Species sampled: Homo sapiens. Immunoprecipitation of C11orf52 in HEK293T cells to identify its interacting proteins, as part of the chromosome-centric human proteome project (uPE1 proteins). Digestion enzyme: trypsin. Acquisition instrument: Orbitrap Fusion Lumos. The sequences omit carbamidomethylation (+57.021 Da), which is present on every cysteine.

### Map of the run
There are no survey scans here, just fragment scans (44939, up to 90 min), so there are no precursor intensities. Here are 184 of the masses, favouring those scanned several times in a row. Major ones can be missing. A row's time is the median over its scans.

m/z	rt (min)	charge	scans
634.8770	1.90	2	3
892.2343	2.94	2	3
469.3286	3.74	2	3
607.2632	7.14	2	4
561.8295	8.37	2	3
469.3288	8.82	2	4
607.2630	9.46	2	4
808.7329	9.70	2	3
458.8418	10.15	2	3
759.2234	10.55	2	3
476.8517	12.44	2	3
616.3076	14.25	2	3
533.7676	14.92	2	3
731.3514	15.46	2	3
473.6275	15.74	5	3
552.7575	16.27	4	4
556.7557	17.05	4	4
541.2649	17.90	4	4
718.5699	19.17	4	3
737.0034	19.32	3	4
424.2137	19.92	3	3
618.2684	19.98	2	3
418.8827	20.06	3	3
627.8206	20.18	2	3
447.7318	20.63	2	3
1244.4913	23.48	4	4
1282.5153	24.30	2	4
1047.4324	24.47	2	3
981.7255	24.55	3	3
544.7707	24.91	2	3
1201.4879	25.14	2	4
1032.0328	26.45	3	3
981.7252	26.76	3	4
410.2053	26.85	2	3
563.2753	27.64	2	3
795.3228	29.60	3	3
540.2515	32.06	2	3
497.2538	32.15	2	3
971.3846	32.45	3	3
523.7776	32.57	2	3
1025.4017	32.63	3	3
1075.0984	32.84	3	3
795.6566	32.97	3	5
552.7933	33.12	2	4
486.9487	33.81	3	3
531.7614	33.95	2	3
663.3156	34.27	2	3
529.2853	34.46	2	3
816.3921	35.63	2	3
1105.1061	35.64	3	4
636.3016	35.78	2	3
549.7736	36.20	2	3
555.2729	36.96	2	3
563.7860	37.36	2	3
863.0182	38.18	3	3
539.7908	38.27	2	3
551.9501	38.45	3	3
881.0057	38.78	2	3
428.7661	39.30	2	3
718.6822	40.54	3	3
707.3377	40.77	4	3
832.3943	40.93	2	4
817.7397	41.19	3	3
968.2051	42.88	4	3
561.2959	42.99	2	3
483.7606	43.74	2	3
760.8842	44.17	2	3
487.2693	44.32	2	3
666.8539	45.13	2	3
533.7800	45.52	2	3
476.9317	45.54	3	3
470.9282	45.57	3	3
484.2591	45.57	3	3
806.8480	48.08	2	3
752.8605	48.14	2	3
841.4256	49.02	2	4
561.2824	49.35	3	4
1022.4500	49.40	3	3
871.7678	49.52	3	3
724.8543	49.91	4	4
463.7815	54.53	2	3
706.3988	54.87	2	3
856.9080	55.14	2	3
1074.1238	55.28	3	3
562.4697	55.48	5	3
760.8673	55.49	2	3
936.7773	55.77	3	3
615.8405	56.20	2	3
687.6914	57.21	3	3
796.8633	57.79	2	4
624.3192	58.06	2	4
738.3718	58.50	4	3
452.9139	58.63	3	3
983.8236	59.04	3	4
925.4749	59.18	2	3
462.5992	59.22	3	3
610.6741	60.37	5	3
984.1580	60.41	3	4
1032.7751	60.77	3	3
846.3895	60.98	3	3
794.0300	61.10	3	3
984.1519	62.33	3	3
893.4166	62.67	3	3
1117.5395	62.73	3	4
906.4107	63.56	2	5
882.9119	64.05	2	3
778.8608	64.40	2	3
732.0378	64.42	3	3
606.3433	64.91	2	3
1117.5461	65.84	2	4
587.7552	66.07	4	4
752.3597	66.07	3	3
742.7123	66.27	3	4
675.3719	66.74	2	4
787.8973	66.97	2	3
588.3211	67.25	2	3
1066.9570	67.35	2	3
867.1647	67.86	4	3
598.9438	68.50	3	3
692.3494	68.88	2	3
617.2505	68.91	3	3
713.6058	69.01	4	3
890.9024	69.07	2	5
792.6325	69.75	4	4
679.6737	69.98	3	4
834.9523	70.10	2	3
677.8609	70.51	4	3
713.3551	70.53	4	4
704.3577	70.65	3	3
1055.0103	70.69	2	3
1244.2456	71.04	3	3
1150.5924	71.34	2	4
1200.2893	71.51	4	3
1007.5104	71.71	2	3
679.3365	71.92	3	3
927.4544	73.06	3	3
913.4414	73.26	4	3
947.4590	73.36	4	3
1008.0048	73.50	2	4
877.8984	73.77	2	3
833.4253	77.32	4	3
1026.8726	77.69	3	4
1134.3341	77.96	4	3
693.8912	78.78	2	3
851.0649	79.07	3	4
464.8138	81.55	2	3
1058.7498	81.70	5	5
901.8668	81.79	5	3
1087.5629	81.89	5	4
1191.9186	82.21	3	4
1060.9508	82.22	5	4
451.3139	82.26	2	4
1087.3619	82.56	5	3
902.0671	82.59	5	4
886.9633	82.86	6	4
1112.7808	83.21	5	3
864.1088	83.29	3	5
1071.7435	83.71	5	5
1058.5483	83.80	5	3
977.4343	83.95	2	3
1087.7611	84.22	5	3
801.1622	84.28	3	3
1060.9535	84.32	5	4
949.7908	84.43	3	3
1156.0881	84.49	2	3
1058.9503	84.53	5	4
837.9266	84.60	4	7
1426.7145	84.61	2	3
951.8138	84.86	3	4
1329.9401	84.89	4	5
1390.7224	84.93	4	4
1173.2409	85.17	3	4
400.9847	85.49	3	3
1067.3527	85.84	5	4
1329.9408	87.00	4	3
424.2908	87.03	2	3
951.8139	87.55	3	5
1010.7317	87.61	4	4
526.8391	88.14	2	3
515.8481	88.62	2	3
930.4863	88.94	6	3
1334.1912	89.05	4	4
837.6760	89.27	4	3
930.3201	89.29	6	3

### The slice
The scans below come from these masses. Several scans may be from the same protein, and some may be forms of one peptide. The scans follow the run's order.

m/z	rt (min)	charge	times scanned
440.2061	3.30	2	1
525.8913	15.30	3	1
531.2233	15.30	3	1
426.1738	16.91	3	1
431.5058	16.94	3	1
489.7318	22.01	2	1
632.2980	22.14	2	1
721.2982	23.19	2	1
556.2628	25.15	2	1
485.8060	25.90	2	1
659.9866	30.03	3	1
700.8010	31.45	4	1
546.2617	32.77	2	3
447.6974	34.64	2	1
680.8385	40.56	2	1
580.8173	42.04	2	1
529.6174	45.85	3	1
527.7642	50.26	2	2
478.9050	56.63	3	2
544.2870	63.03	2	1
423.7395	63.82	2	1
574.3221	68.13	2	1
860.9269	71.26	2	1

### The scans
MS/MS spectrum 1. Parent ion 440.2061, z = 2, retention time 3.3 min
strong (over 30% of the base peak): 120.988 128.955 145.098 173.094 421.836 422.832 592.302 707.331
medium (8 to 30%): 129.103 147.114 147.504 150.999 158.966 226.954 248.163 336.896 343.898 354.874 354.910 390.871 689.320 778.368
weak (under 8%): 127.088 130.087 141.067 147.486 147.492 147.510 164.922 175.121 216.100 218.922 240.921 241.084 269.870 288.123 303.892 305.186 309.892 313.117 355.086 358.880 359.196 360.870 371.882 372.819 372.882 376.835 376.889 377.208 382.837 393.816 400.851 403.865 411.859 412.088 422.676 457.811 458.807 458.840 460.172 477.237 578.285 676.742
Proposed peptide: TADSQETK [secure]
Fragment annotation:
  147.114 y1
  248.163 y2
  377.208 y3
  592.302 y5
  707.331 y6
  778.368 y7
  173.094 b2
  288.123 b3
  129.103 y1-H2O
  130.087 y1-NH3
  359.196 y3-H2O
  689.320 y6-H2O
  145.098 a2
  460.172 internal DSQE

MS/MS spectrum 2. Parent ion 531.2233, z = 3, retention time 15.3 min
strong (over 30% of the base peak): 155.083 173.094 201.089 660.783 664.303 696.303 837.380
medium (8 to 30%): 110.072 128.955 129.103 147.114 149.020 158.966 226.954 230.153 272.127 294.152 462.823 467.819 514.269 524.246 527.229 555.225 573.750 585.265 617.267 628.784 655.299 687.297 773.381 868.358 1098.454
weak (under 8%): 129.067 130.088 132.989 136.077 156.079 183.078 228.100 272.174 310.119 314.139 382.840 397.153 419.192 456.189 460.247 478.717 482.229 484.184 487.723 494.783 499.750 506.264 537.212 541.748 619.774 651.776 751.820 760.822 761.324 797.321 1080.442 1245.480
Proposed peptide: AEASSGDHPTDTEM(ox)K [secure]
Fragment annotation:
  147.114 y1
  294.152 y2
  524.246 y4
  837.380 y7
  419.192 y7++
  487.723 y8++
  573.750 y10++
  617.267 y11++
  660.783 y12++
  696.303 y13++
  760.822 y14++
  201.089 b2
  272.127 b3
  129.103 y1-H2O
  130.088 y1-NH3
  230.153 y2-CH4SO
  460.247 y4-CH4SO
  773.381 y7-CH4SO
  478.717 y8-H2O++
  541.748 y10-CH4SO++
  585.265 y11-CH4SO++
  628.784 y12-CH4SO++
  651.776 y12-H2O++
  664.303 y13-CH4SO++
  687.297 y13-H2O++
  751.820 y14-H2O++
  183.078 b2-H2O
  173.094 a2
  310.119 internal GDH
  314.139 internal PTD
  397.153 internal SGDH
  110.072 H immonium
  761.324 y14++ iso1

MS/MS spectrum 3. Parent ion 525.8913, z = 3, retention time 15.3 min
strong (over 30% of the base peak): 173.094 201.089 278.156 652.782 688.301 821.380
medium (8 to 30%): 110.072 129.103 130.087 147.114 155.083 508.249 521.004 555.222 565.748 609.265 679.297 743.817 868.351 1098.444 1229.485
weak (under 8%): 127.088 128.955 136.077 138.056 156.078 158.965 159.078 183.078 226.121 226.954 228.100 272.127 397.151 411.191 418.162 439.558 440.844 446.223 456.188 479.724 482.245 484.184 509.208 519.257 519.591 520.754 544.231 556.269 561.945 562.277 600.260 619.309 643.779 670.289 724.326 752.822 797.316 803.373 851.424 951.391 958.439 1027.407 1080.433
Against scan 2, the neutral mass is about 16.00 Da lighter. The peaks in common include scan 2's b2, b3 and y1. Shifted by that mass, divided by the ion's charge: scan 2's y2 to 278.156, y4 to 508.249, y7 to 821.380, y7++ to 411.191, y8++ to 479.724.
Proposed peptide: AEASSGDHPTDTEMK [secure]
Fragment annotation:
  147.114 y1
  278.156 y2
  508.249 y4
  724.326 y6
  821.380 y7
  411.191 y7++
  958.439 y8
  479.724 y8++
  565.748 y10++
  609.265 y11++
  652.782 y12++
  688.301 y13++
  752.822 y14++
  201.089 b2
  272.127 b3
  129.103 y1-H2O
  130.087 y1-NH3
  803.373 y7-H2O
  600.260 y11-H2O++
  643.779 y12-H2O++
  679.297 y13-H2O++
  743.817 y14-H2O++
  183.078 b2-H2O
  173.094 a2
  159.078 internal AS
  397.151 internal SGDH
  544.231 internal PTDTE
  110.072 H immonium

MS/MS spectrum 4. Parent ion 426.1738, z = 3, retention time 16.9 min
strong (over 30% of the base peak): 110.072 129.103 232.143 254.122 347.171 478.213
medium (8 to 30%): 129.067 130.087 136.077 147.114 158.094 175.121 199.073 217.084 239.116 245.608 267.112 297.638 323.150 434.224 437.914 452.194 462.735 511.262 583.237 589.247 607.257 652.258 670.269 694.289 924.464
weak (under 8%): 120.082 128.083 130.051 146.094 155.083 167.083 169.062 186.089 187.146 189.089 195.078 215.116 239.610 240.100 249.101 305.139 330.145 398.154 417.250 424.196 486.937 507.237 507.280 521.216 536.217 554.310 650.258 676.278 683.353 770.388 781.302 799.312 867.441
Proposed peptide: GQHEMSEMDGR [secure]
Fragment annotation:
  175.121 y1
  232.143 y2
  347.171 y3
  478.213 y4
  239.610 y4++
  607.257 y5
  694.289 y6
  186.089 b2
  323.150 b3
  452.194 b4
  583.237 b5
  670.269 b6
  799.312 b7
  215.116 y2-NH3
  330.145 y3-NH3
  589.247 y5-H2O
  676.278 y6-H2O
  169.062 b2-NH3
  305.139 b3-H2O
  652.258 b6-H2O
  781.302 b7-H2O
  158.094 a2
  424.196 a4
  189.089 internal SE-CO
  199.073 internal SE-H2O
  217.084 internal SE
  239.116 internal HE-CO
  249.101 internal HE-H2O
  267.112 internal HE
  398.154 internal HEM
  110.072 H immonium

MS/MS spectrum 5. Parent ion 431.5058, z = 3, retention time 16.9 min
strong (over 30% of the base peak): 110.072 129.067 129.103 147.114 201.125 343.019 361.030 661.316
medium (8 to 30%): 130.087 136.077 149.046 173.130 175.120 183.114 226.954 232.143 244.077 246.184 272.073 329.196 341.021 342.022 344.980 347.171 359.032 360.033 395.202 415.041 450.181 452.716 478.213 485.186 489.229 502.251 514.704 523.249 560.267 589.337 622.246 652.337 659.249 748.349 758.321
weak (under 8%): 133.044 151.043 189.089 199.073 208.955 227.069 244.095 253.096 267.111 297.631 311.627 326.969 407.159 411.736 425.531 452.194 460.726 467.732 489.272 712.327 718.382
Relative to scan 4, the neutral mass is about 16.00 Da heavier. Recurring here: that scan's b4, y1, y2, y3 and y4.
Proposed peptide: GQHEM(ox)SEMDGR [probable]
Fragment annotation:
  175.120 y1
  232.143 y2
  347.171 y3
  478.213 y4
  452.194 b4
  110.072 H immonium
Further peaks fit a co-eluting peptide: LSTACPGR (2+), giving b2 201.125, y3 329.196, y4 489.229, y5 560.267, y6 661.316, y7 748.349

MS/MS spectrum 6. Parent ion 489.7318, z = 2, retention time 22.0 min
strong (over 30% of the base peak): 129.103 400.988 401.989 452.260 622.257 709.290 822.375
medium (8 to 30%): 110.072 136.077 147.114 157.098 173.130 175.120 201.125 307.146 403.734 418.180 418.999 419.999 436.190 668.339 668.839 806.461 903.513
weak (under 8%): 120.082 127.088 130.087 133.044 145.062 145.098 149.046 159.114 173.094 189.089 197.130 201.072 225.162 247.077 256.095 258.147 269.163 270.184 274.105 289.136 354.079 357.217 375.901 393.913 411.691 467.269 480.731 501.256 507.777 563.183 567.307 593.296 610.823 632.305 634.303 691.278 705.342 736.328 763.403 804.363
Proposed peptide: GVLSGEECK [secure]
Fragment annotation:
  147.114 y1
  307.146 y2
  436.190 y3
  622.257 y5
  709.290 y6
  822.375 y7
  411.691 y7++
  157.098 b2
  270.184 b3
  357.217 b4
  130.087 y1-NH3
  289.136 y2-H2O
  418.180 y3-H2O
  691.278 y6-H2O
  804.363 y7-H2O
  129.103 a2
  480.731 parent-H2O++
  145.062 internal SG
  173.130 internal LS-CO
  201.125 internal LS
  256.095 internal SGE-H2O
  258.147 internal LSG
  274.105 internal SGE
  133.044 C(cam) immonium

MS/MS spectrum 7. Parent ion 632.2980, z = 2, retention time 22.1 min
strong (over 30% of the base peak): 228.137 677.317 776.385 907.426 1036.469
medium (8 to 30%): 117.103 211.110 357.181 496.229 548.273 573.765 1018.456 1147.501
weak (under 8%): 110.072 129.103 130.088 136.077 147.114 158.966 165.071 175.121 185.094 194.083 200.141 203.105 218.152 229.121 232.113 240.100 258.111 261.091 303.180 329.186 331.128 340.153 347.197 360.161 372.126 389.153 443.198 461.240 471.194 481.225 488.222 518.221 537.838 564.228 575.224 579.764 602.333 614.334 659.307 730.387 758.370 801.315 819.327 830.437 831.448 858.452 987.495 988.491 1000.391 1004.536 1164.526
Proposed peptide: VQEMVESNEAK [secure]
Fragment annotation:
  147.114 y1
  218.152 y2
  347.197 y3
  461.240 y4
  548.273 y5
  677.317 y6
  776.385 y7
  907.426 y8
  1036.469 y9
  1164.526 y10
  228.137 b2
  357.181 b3
  488.222 b4
  129.103 y1-H2O
  130.088 y1-NH3
  659.307 y6-H2O
  758.370 y7-H2O
  1018.456 y9-H2O
  1147.501 y10-NH3
  573.765 y10-H2O++
  211.110 b2-NH3
  340.153 b3-NH3
  471.194 b4-NH3
  200.141 a2
  329.186 a3
  229.121 internal VE
  240.100 internal QE-H2O
  258.111 internal QE
  261.091 internal EM
  331.128 internal ESN
  360.161 internal EMV
  389.153 internal QEM

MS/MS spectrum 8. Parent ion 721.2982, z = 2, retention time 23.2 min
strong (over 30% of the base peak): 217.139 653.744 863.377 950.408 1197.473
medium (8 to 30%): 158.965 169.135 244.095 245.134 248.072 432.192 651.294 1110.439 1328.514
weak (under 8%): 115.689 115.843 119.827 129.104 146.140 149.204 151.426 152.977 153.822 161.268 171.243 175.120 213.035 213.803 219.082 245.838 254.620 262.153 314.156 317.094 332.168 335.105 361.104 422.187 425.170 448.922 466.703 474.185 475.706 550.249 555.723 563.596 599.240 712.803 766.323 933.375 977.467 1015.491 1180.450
Proposed peptide: IMSCSPDTQCSR [secure]
Fragment annotation:
  175.120 y1
  262.153 y2
  422.187 y3
  550.249 y4
  651.294 y5
  766.323 y6
  863.377 y7
  432.192 y7++
  950.408 y8
  475.706 y8++
  1110.439 y9
  555.723 y9++
  1197.473 y10
  599.240 y10++
  1328.514 y11
  245.134 b2
  332.168 b3
  1180.450 b10
  933.375 y8-NH3
  466.703 y8-H2O++
  314.156 b3-H2O
  474.185 b4-H2O
  217.139 a2
  219.082 internal MS
  248.072 internal SC
  317.094 internal SCS-H2O
  335.105 internal SCS

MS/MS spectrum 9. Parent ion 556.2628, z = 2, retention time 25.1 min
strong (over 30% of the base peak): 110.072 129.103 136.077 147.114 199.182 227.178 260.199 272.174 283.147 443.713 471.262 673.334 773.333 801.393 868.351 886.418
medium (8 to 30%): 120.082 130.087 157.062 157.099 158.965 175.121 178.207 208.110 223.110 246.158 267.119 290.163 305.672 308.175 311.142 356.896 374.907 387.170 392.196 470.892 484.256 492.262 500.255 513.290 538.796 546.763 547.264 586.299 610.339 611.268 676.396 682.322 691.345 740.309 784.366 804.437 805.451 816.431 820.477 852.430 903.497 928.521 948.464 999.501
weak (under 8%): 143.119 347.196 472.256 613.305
Proposed peptide: YFQSNAEPR [secure]
Fragment annotation:
  175.121 y1
  272.174 y2
  472.256 y4
  586.299 y5
  673.334 y6
  801.393 y7
  948.464 y8
  311.142 b2
  784.366 y7-NH3
  392.196 y7-H2O++
  283.147 a2
  547.264 parent-H2O++
  120.082 F immonium
  136.077 Y immonium
Further peaks fit a co-eluting peptide: LLLCEHAEK (2+), giving y1 147.114, b2 227.178, y3 347.196, y4 484.256, y5 613.305, y6 773.333, y7 886.418, y8 999.501

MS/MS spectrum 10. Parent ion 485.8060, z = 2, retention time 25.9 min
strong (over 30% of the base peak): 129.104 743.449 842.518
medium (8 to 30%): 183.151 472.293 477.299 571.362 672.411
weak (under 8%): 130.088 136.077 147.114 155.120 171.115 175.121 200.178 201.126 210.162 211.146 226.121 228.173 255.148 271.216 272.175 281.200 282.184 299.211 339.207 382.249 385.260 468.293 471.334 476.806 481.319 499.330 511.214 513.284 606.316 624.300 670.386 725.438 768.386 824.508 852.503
Proposed peptide: KVAGAATPKK [probable]
Fragment annotation:
  147.114 y1
  672.411 y7
  743.449 y8
  842.518 y9
  228.173 b2
  299.211 b3
  824.508 b9
  129.104 y1-H2O
  130.088 y1-NH3
  725.438 y8-H2O
  210.162 b2-H2O
  211.146 b2-NH3
  281.200 b3-H2O
  282.184 b3-NH3
  339.207 b4-NH3
  200.178 a2
  271.216 a3
  476.806 parent-H2O++
  477.299 parent-NH3++
  171.115 internal VA

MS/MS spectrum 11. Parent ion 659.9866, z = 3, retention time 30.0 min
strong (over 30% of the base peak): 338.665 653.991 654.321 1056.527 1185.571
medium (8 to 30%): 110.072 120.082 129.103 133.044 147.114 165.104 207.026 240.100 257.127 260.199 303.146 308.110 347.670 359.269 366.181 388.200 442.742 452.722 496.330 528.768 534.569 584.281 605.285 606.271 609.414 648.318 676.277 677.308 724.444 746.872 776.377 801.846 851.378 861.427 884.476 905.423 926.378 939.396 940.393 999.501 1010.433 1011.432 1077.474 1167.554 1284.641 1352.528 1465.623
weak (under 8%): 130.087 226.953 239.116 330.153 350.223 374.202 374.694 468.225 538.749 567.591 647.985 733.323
Proposed peptide: QQTQHAVEGDCDIHVLK [secure]
Fragment annotation:
  147.114 y1
  260.199 y2
  359.269 y3
  496.330 y4
  609.414 y5
  724.444 y6
  884.476 y7
  442.742 y7++
  999.501 y8
  1056.527 y9
  528.768 y9++
  1185.571 y10
  1284.641 y11
  746.872 y13++
  861.427 y15++
  257.127 b2
  347.670 b6++
  129.103 y1-H2O
  130.087 y1-NH3
  1167.554 y10-H2O
  584.281 y10-H2O++
  239.116 b2-H2O
  240.100 b2-NH3
  468.225 b4-H2O
  605.285 b5-H2O
  606.271 b5-NH3
  303.146 b5-H2O++
  677.308 b6-NH3
  338.665 b6-H2O++
  776.377 b7-NH3
  388.200 b7-H2O++
  905.423 b8-NH3
  452.722 b8-H2O++
  1077.474 b10-NH3
  538.749 b10-H2O++
  1352.528 b12-NH3
  676.277 b12-H2O++
  1465.623 b13-NH3
  801.846 b14-NH3++
  851.378 b15-NH3++
  653.991 parent-H2O+++
  654.321 parent-NH3+++
  350.223 internal IHV
  366.181 internal DIH
  110.072 H immonium
  133.044 C(cam) immonium

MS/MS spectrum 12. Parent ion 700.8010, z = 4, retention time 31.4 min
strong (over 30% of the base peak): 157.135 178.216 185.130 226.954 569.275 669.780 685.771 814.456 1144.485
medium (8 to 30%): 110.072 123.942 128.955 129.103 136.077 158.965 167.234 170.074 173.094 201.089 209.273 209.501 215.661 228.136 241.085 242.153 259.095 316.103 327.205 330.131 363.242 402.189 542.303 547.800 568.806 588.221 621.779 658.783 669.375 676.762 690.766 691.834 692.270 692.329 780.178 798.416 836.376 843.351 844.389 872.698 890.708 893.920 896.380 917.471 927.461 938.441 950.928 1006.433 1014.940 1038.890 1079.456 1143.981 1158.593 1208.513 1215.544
Proposed peptide: IAAEEEEENDGHYQEEEEGGAHSLK [probable]
Fragment annotation:
  669.375 y7
  798.416 y8
  927.461 y9
  1014.940 y18++
  1079.456 y19++
  1143.981 y20++
  1208.513 y21++
  872.698 y23+++
  896.380 y24+++
  185.130 b2
  129.103 y1-H2O
  1006.433 y18-NH3++
  157.135 a2
  330.131 internal AEE
  110.072 H immonium
  136.077 Y immonium
  1144.485 y20++ iso1

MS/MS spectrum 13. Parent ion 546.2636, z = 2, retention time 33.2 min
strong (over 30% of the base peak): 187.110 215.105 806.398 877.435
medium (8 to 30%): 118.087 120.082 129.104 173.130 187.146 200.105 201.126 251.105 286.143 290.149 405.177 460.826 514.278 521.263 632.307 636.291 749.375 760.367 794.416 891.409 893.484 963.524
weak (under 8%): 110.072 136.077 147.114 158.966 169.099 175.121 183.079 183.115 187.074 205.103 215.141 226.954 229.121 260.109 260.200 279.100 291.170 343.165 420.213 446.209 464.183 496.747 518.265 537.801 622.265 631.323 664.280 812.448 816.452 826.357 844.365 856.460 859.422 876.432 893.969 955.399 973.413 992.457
Proposed peptide: DVAGLDTEGSK [secure]
Fragment annotation:
  147.114 y1
  291.170 y3
  420.213 y4
  521.263 y5
  636.291 y6
  749.375 y7
  806.398 y8
  877.435 y9
  215.105 b2
  286.143 b3
  343.165 b4
  129.104 y1-H2O
  859.422 y9-H2O
  187.110 a2
  187.074 internal EG
  201.126 internal LD-CO
  229.121 internal LD

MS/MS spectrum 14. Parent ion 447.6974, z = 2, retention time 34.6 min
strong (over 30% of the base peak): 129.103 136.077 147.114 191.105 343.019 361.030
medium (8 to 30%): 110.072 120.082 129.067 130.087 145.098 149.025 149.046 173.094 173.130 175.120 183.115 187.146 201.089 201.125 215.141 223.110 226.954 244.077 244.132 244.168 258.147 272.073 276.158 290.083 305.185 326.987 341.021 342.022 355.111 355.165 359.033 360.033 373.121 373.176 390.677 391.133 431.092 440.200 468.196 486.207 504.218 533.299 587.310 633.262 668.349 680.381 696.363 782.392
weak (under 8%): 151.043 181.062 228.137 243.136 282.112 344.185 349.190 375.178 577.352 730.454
Proposed peptide: ECTIEATA [secure]
Fragment annotation:
  191.105 y2
  290.083 b2
  391.133 b3
  504.218 b4
  633.262 b5
  173.094 y2-H2O
  244.132 y3-H2O
  373.176 y4-H2O
  587.310 y6-H2O
  272.073 b2-H2O
  373.121 b3-H2O
  486.207 b4-H2O

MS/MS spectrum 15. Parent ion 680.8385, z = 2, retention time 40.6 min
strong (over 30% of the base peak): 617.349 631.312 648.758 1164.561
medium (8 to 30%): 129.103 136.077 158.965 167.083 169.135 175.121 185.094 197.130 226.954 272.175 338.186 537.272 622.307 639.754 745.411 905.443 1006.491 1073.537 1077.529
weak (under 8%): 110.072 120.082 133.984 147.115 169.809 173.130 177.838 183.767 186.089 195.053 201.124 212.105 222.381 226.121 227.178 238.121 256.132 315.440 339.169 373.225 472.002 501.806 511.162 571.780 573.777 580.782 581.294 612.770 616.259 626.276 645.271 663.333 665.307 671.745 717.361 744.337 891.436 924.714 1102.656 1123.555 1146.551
Proposed peptide: VPSATCQPFTPR [secure]
Fragment annotation:
  175.121 y1
  272.175 y2
  373.225 y3
  617.349 y5
  745.411 y6
  905.443 y7
  1006.491 y8
  1077.529 y9
  1164.561 y10
  631.312 y11++
  197.130 b2
  744.337 b7
  1146.551 y10-H2O
  573.777 y10-H2O++
  622.307 y11-H2O++
  169.135 a2
  167.083 internal PS-H2O
  185.094 internal PS
  226.121 internal QP
  238.121 internal PSA-H2O
  256.132 internal PSA
  645.271 internal PSATCQ
  120.082 F immonium

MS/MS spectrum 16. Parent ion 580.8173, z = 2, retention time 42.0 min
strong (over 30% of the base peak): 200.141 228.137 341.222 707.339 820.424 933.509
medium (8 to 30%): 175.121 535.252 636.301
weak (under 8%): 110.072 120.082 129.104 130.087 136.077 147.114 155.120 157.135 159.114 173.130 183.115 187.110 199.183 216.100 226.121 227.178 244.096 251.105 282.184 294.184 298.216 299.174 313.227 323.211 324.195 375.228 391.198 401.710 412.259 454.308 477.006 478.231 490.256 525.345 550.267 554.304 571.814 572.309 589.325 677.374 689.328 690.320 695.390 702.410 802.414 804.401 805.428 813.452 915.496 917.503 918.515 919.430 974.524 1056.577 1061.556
Proposed peptide: VSGSQIVDIDK [probable]
Fragment annotation:
  147.114 y1
  375.228 y3
  490.256 y4
  589.325 y5
  702.410 y6
  917.503 y8
  974.524 y9
  1061.556 y10
  187.110 b2
  572.309 b6
  129.104 y1-H2O
  130.087 y1-NH3
  226.121 b3-H2O
  554.304 b6-H2O
  159.114 a2
  571.814 parent-H2O++

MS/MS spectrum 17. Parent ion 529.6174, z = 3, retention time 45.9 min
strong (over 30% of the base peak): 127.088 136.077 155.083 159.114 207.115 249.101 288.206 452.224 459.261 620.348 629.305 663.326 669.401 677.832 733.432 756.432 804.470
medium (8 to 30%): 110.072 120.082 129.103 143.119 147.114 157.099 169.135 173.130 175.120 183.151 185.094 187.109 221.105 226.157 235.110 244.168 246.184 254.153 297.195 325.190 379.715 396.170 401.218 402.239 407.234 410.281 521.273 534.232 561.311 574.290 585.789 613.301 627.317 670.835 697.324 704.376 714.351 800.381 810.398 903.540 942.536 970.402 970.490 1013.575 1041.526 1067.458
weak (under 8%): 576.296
Proposed peptide: SVSSNVASVSPIPAGSK [probable]
Fragment annotation:
  147.114 y1
  459.261 y5
  669.401 y7
  756.432 y8
  942.536 y10
  1013.575 y11
  187.109 b2
  574.290 b6
  129.103 y1-H2O
  627.317 b7-H2O
  714.351 b8-H2O
  159.114 a2

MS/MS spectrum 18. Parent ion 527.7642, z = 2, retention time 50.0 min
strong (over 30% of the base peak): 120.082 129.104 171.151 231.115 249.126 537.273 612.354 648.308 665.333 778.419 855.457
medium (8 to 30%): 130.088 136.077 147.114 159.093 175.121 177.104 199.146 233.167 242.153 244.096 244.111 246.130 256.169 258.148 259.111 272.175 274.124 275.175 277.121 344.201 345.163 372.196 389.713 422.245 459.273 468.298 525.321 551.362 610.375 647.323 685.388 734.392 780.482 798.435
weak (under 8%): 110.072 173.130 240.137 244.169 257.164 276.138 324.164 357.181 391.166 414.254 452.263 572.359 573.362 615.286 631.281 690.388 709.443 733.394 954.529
Proposed peptide: EFIQDFQK [secure]
Fragment annotation:
  147.114 y1
  275.175 y2
  422.245 y3
  537.273 y4
  665.333 y5
  778.419 y6
  389.713 y6++
  277.121 b2
  129.104 y1-H2O
  130.088 y1-NH3
  257.164 y2-H2O
  258.148 y2-NH3
  647.323 y5-H2O
  648.308 y5-NH3
  324.164 y5-H2O++
  259.111 b2-H2O
  372.196 b3-H2O
  615.286 b5-H2O
  249.126 a2
  242.153 internal IQ
  244.096 internal QD
  276.138 internal FQ
  357.181 internal IQD
  391.166 internal QDF
  120.082 F immonium

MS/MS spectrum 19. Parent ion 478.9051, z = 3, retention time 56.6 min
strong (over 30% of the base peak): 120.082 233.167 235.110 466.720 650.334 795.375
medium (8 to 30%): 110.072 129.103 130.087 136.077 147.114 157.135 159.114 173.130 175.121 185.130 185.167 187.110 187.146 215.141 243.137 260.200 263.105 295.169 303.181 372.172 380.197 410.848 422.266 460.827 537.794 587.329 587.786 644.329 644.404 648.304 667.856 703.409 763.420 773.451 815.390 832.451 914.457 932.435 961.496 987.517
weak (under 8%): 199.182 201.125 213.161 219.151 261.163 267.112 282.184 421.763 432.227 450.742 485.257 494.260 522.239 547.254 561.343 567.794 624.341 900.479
Proposed peptide: FLLEHFTDEQR [secure]
Fragment annotation:
  175.121 y1
  303.181 y2
  432.227 y3
  547.254 y4
  648.304 y5
  795.375 y6
  932.435 y7
  466.720 y7++
  587.786 y9++
  644.329 y10++
  261.163 b2
  522.239 y8-H2O++
  233.167 a2
  380.197 internal LEH
  110.072 H immonium
  120.082 F immonium

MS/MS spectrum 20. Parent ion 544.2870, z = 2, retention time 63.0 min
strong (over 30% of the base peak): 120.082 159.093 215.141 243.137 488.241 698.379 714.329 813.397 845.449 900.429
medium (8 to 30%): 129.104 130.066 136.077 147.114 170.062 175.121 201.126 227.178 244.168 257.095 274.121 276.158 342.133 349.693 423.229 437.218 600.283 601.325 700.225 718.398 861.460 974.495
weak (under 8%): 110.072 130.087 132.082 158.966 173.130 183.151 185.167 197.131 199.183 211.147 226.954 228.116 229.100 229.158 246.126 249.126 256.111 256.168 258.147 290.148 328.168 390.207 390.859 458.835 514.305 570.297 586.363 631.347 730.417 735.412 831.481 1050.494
Proposed peptide: IEFPLPDEK [secure]
Fragment annotation:
  147.114 y1
  276.158 y2
  488.241 y4
  601.325 y5
  698.379 y6
  349.693 y6++
  845.449 y7
  423.229 y7++
  974.495 y8
  243.137 b2
  390.207 b3
  129.104 y1-H2O
  130.087 y1-NH3
  258.147 y2-H2O
  215.141 a2
  183.151 internal PL-CO
  211.147 internal PL
  342.133 internal PDE
  120.082 F immonium
Further peaks fit a co-eluting peptide: VGVIGFPNVGK (2+), giving b3 256.168, y5 514.305, y7 718.398, y8 831.481

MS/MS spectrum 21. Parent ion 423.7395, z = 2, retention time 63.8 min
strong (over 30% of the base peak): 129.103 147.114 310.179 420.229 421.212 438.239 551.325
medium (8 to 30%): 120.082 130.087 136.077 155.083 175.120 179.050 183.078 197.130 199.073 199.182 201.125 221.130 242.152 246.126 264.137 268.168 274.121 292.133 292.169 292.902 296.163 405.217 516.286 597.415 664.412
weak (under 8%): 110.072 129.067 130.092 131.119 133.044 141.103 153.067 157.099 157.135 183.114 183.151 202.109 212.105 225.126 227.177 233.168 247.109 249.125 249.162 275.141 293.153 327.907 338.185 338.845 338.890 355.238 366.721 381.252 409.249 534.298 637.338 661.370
Proposed peptide: (pyro)-QALLQYK [secure]
Fragment annotation:
  147.114 y1
  310.179 y2
  438.239 y3
  551.325 y4
  664.412 y5
  183.078 b2
  296.163 b3
  409.249 b4
  129.103 y1-H2O
  130.087 y1-NH3
  292.169 y2-H2O
  293.153 y2-NH3
  420.229 y3-H2O
  421.212 y3-NH3
  534.298 y4-NH3
  155.083 a2
  268.168 a3
  381.252 a4
  199.182 internal LL-CO
  227.177 internal LL
  242.152 internal LQ
  264.137 internal QY-CO
  292.133 internal QY
  355.238 internal LLQ
  405.217 internal LQY
  136.077 Y immonium

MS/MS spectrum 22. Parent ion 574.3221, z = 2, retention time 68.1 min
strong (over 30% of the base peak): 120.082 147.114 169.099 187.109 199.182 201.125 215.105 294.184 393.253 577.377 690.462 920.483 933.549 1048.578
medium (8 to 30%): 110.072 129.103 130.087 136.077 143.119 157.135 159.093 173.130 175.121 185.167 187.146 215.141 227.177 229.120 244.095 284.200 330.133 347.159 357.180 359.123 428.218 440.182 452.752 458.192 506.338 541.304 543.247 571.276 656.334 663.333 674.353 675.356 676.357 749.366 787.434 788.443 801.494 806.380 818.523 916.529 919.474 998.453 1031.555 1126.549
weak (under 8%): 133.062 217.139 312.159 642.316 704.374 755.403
Proposed peptide: VDDQIAIVFK [secure]
Fragment annotation:
  147.114 y1
  294.184 y2
  393.253 y3
  506.338 y4
  577.377 y5
  690.462 y6
  818.523 y7
  933.549 y8
  1048.578 y9
  215.105 b2
  330.133 b3
  458.192 b4
  571.276 b5
  642.316 b6
  755.403 b7
  129.103 y1-H2O
  130.087 y1-NH3
  801.494 y7-NH3
  916.529 y8-NH3
  1031.555 y9-NH3
  440.182 b4-H2O
  187.109 a2
  244.095 internal DQ
  284.200 internal AIV
  357.180 internal DQI
  359.123 internal DDQ
  428.218 internal DQIA
  120.082 F immonium

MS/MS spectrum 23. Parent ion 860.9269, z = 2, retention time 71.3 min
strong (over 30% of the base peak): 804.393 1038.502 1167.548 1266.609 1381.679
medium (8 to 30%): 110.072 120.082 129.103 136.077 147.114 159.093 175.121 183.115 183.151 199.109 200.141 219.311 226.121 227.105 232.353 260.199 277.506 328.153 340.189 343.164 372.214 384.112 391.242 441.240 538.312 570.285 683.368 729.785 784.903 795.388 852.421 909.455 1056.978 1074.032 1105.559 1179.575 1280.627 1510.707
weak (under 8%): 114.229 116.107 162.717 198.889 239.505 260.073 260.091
Proposed peptide: IPETLEEDQQFMLK [secure]
Fragment annotation:
  147.114 y1
  260.199 y2
  391.242 y3
  538.312 y4
  909.455 y7
  1038.502 y8
  1167.548 y9
  1280.627 y10
  1381.679 y11
  1510.707 y12
  804.393 y13++
  340.189 b3
  441.240 b4
  683.368 b6
  129.103 y1-H2O
  795.388 y13-H2O++
  183.151 a2
  852.421 parent-NH3++
  199.109 internal PE-CO
  227.105 internal PE
  328.153 internal PET
  570.285 internal PETLE
  120.082 F immonium

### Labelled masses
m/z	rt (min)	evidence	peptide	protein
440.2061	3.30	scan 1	TADSQETK	MCM3
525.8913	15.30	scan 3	AEASSGDHPTDTEMK	FKBP4
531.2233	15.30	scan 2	AEASSGDHPTDTEM(ox)K	FKBP4
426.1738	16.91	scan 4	GQHEMSEMDGR	DSG2
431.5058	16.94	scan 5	GQHEM(ox)SEMDGR	DSG2
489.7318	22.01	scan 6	GVLSGEECK	FANCI
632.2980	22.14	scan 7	VQEMVESNEAK	GAPVD1
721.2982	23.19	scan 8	IMSCSPDTQCSR	UBE2O
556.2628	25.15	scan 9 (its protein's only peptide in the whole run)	YFQSNAEPR	NSMCE1 (rests on one peptide)
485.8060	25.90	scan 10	KVAGAATPKK	H1-3
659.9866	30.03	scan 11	QQTQHAVEGDCDIHVLK	AHSG of Bos taurus, a contaminant
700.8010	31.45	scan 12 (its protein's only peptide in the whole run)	IAAEEEEENDGHYQEEEEGGAHSLK	ATG2B (rests on one peptide)
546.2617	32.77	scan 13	DVAGLDTEGSK	SPAG9
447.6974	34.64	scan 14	ECTIEATA	CNBP
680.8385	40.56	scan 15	VPSATCQPFTPR	ZNF503
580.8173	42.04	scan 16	VSGSQIVDIDK	-
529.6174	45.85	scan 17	SVSSNVASVSPIPAGSK	DYNC1LI1
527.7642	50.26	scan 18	EFIQDFQK	GAPVD1
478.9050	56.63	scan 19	FLLEHFTDEQR	NCAPD3
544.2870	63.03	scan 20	IEFPLPDEK	PSMC1
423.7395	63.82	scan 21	(pyro)-QALLQYK	FKBP4
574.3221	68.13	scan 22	VDDQIAIVFK	PTPA
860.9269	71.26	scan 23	IPETLEEDQQFMLK	SEC63

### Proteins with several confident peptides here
- Scans 2, 3 and 21: 2 peptides of Peptidyl-prolyl cis-trans isomerase FKBP4 (FKBP4, Q02790). These scans cover residues 288-294 and 427-441 of its 459 residues.
- Scans 7 and 18: 2 peptides of GTPase-activating protein and VPS9 domain-containing protein 1 (GAPVD1, Q14C86). These scans cover residues 247-257 and 1267-1274 of its 1478 residues.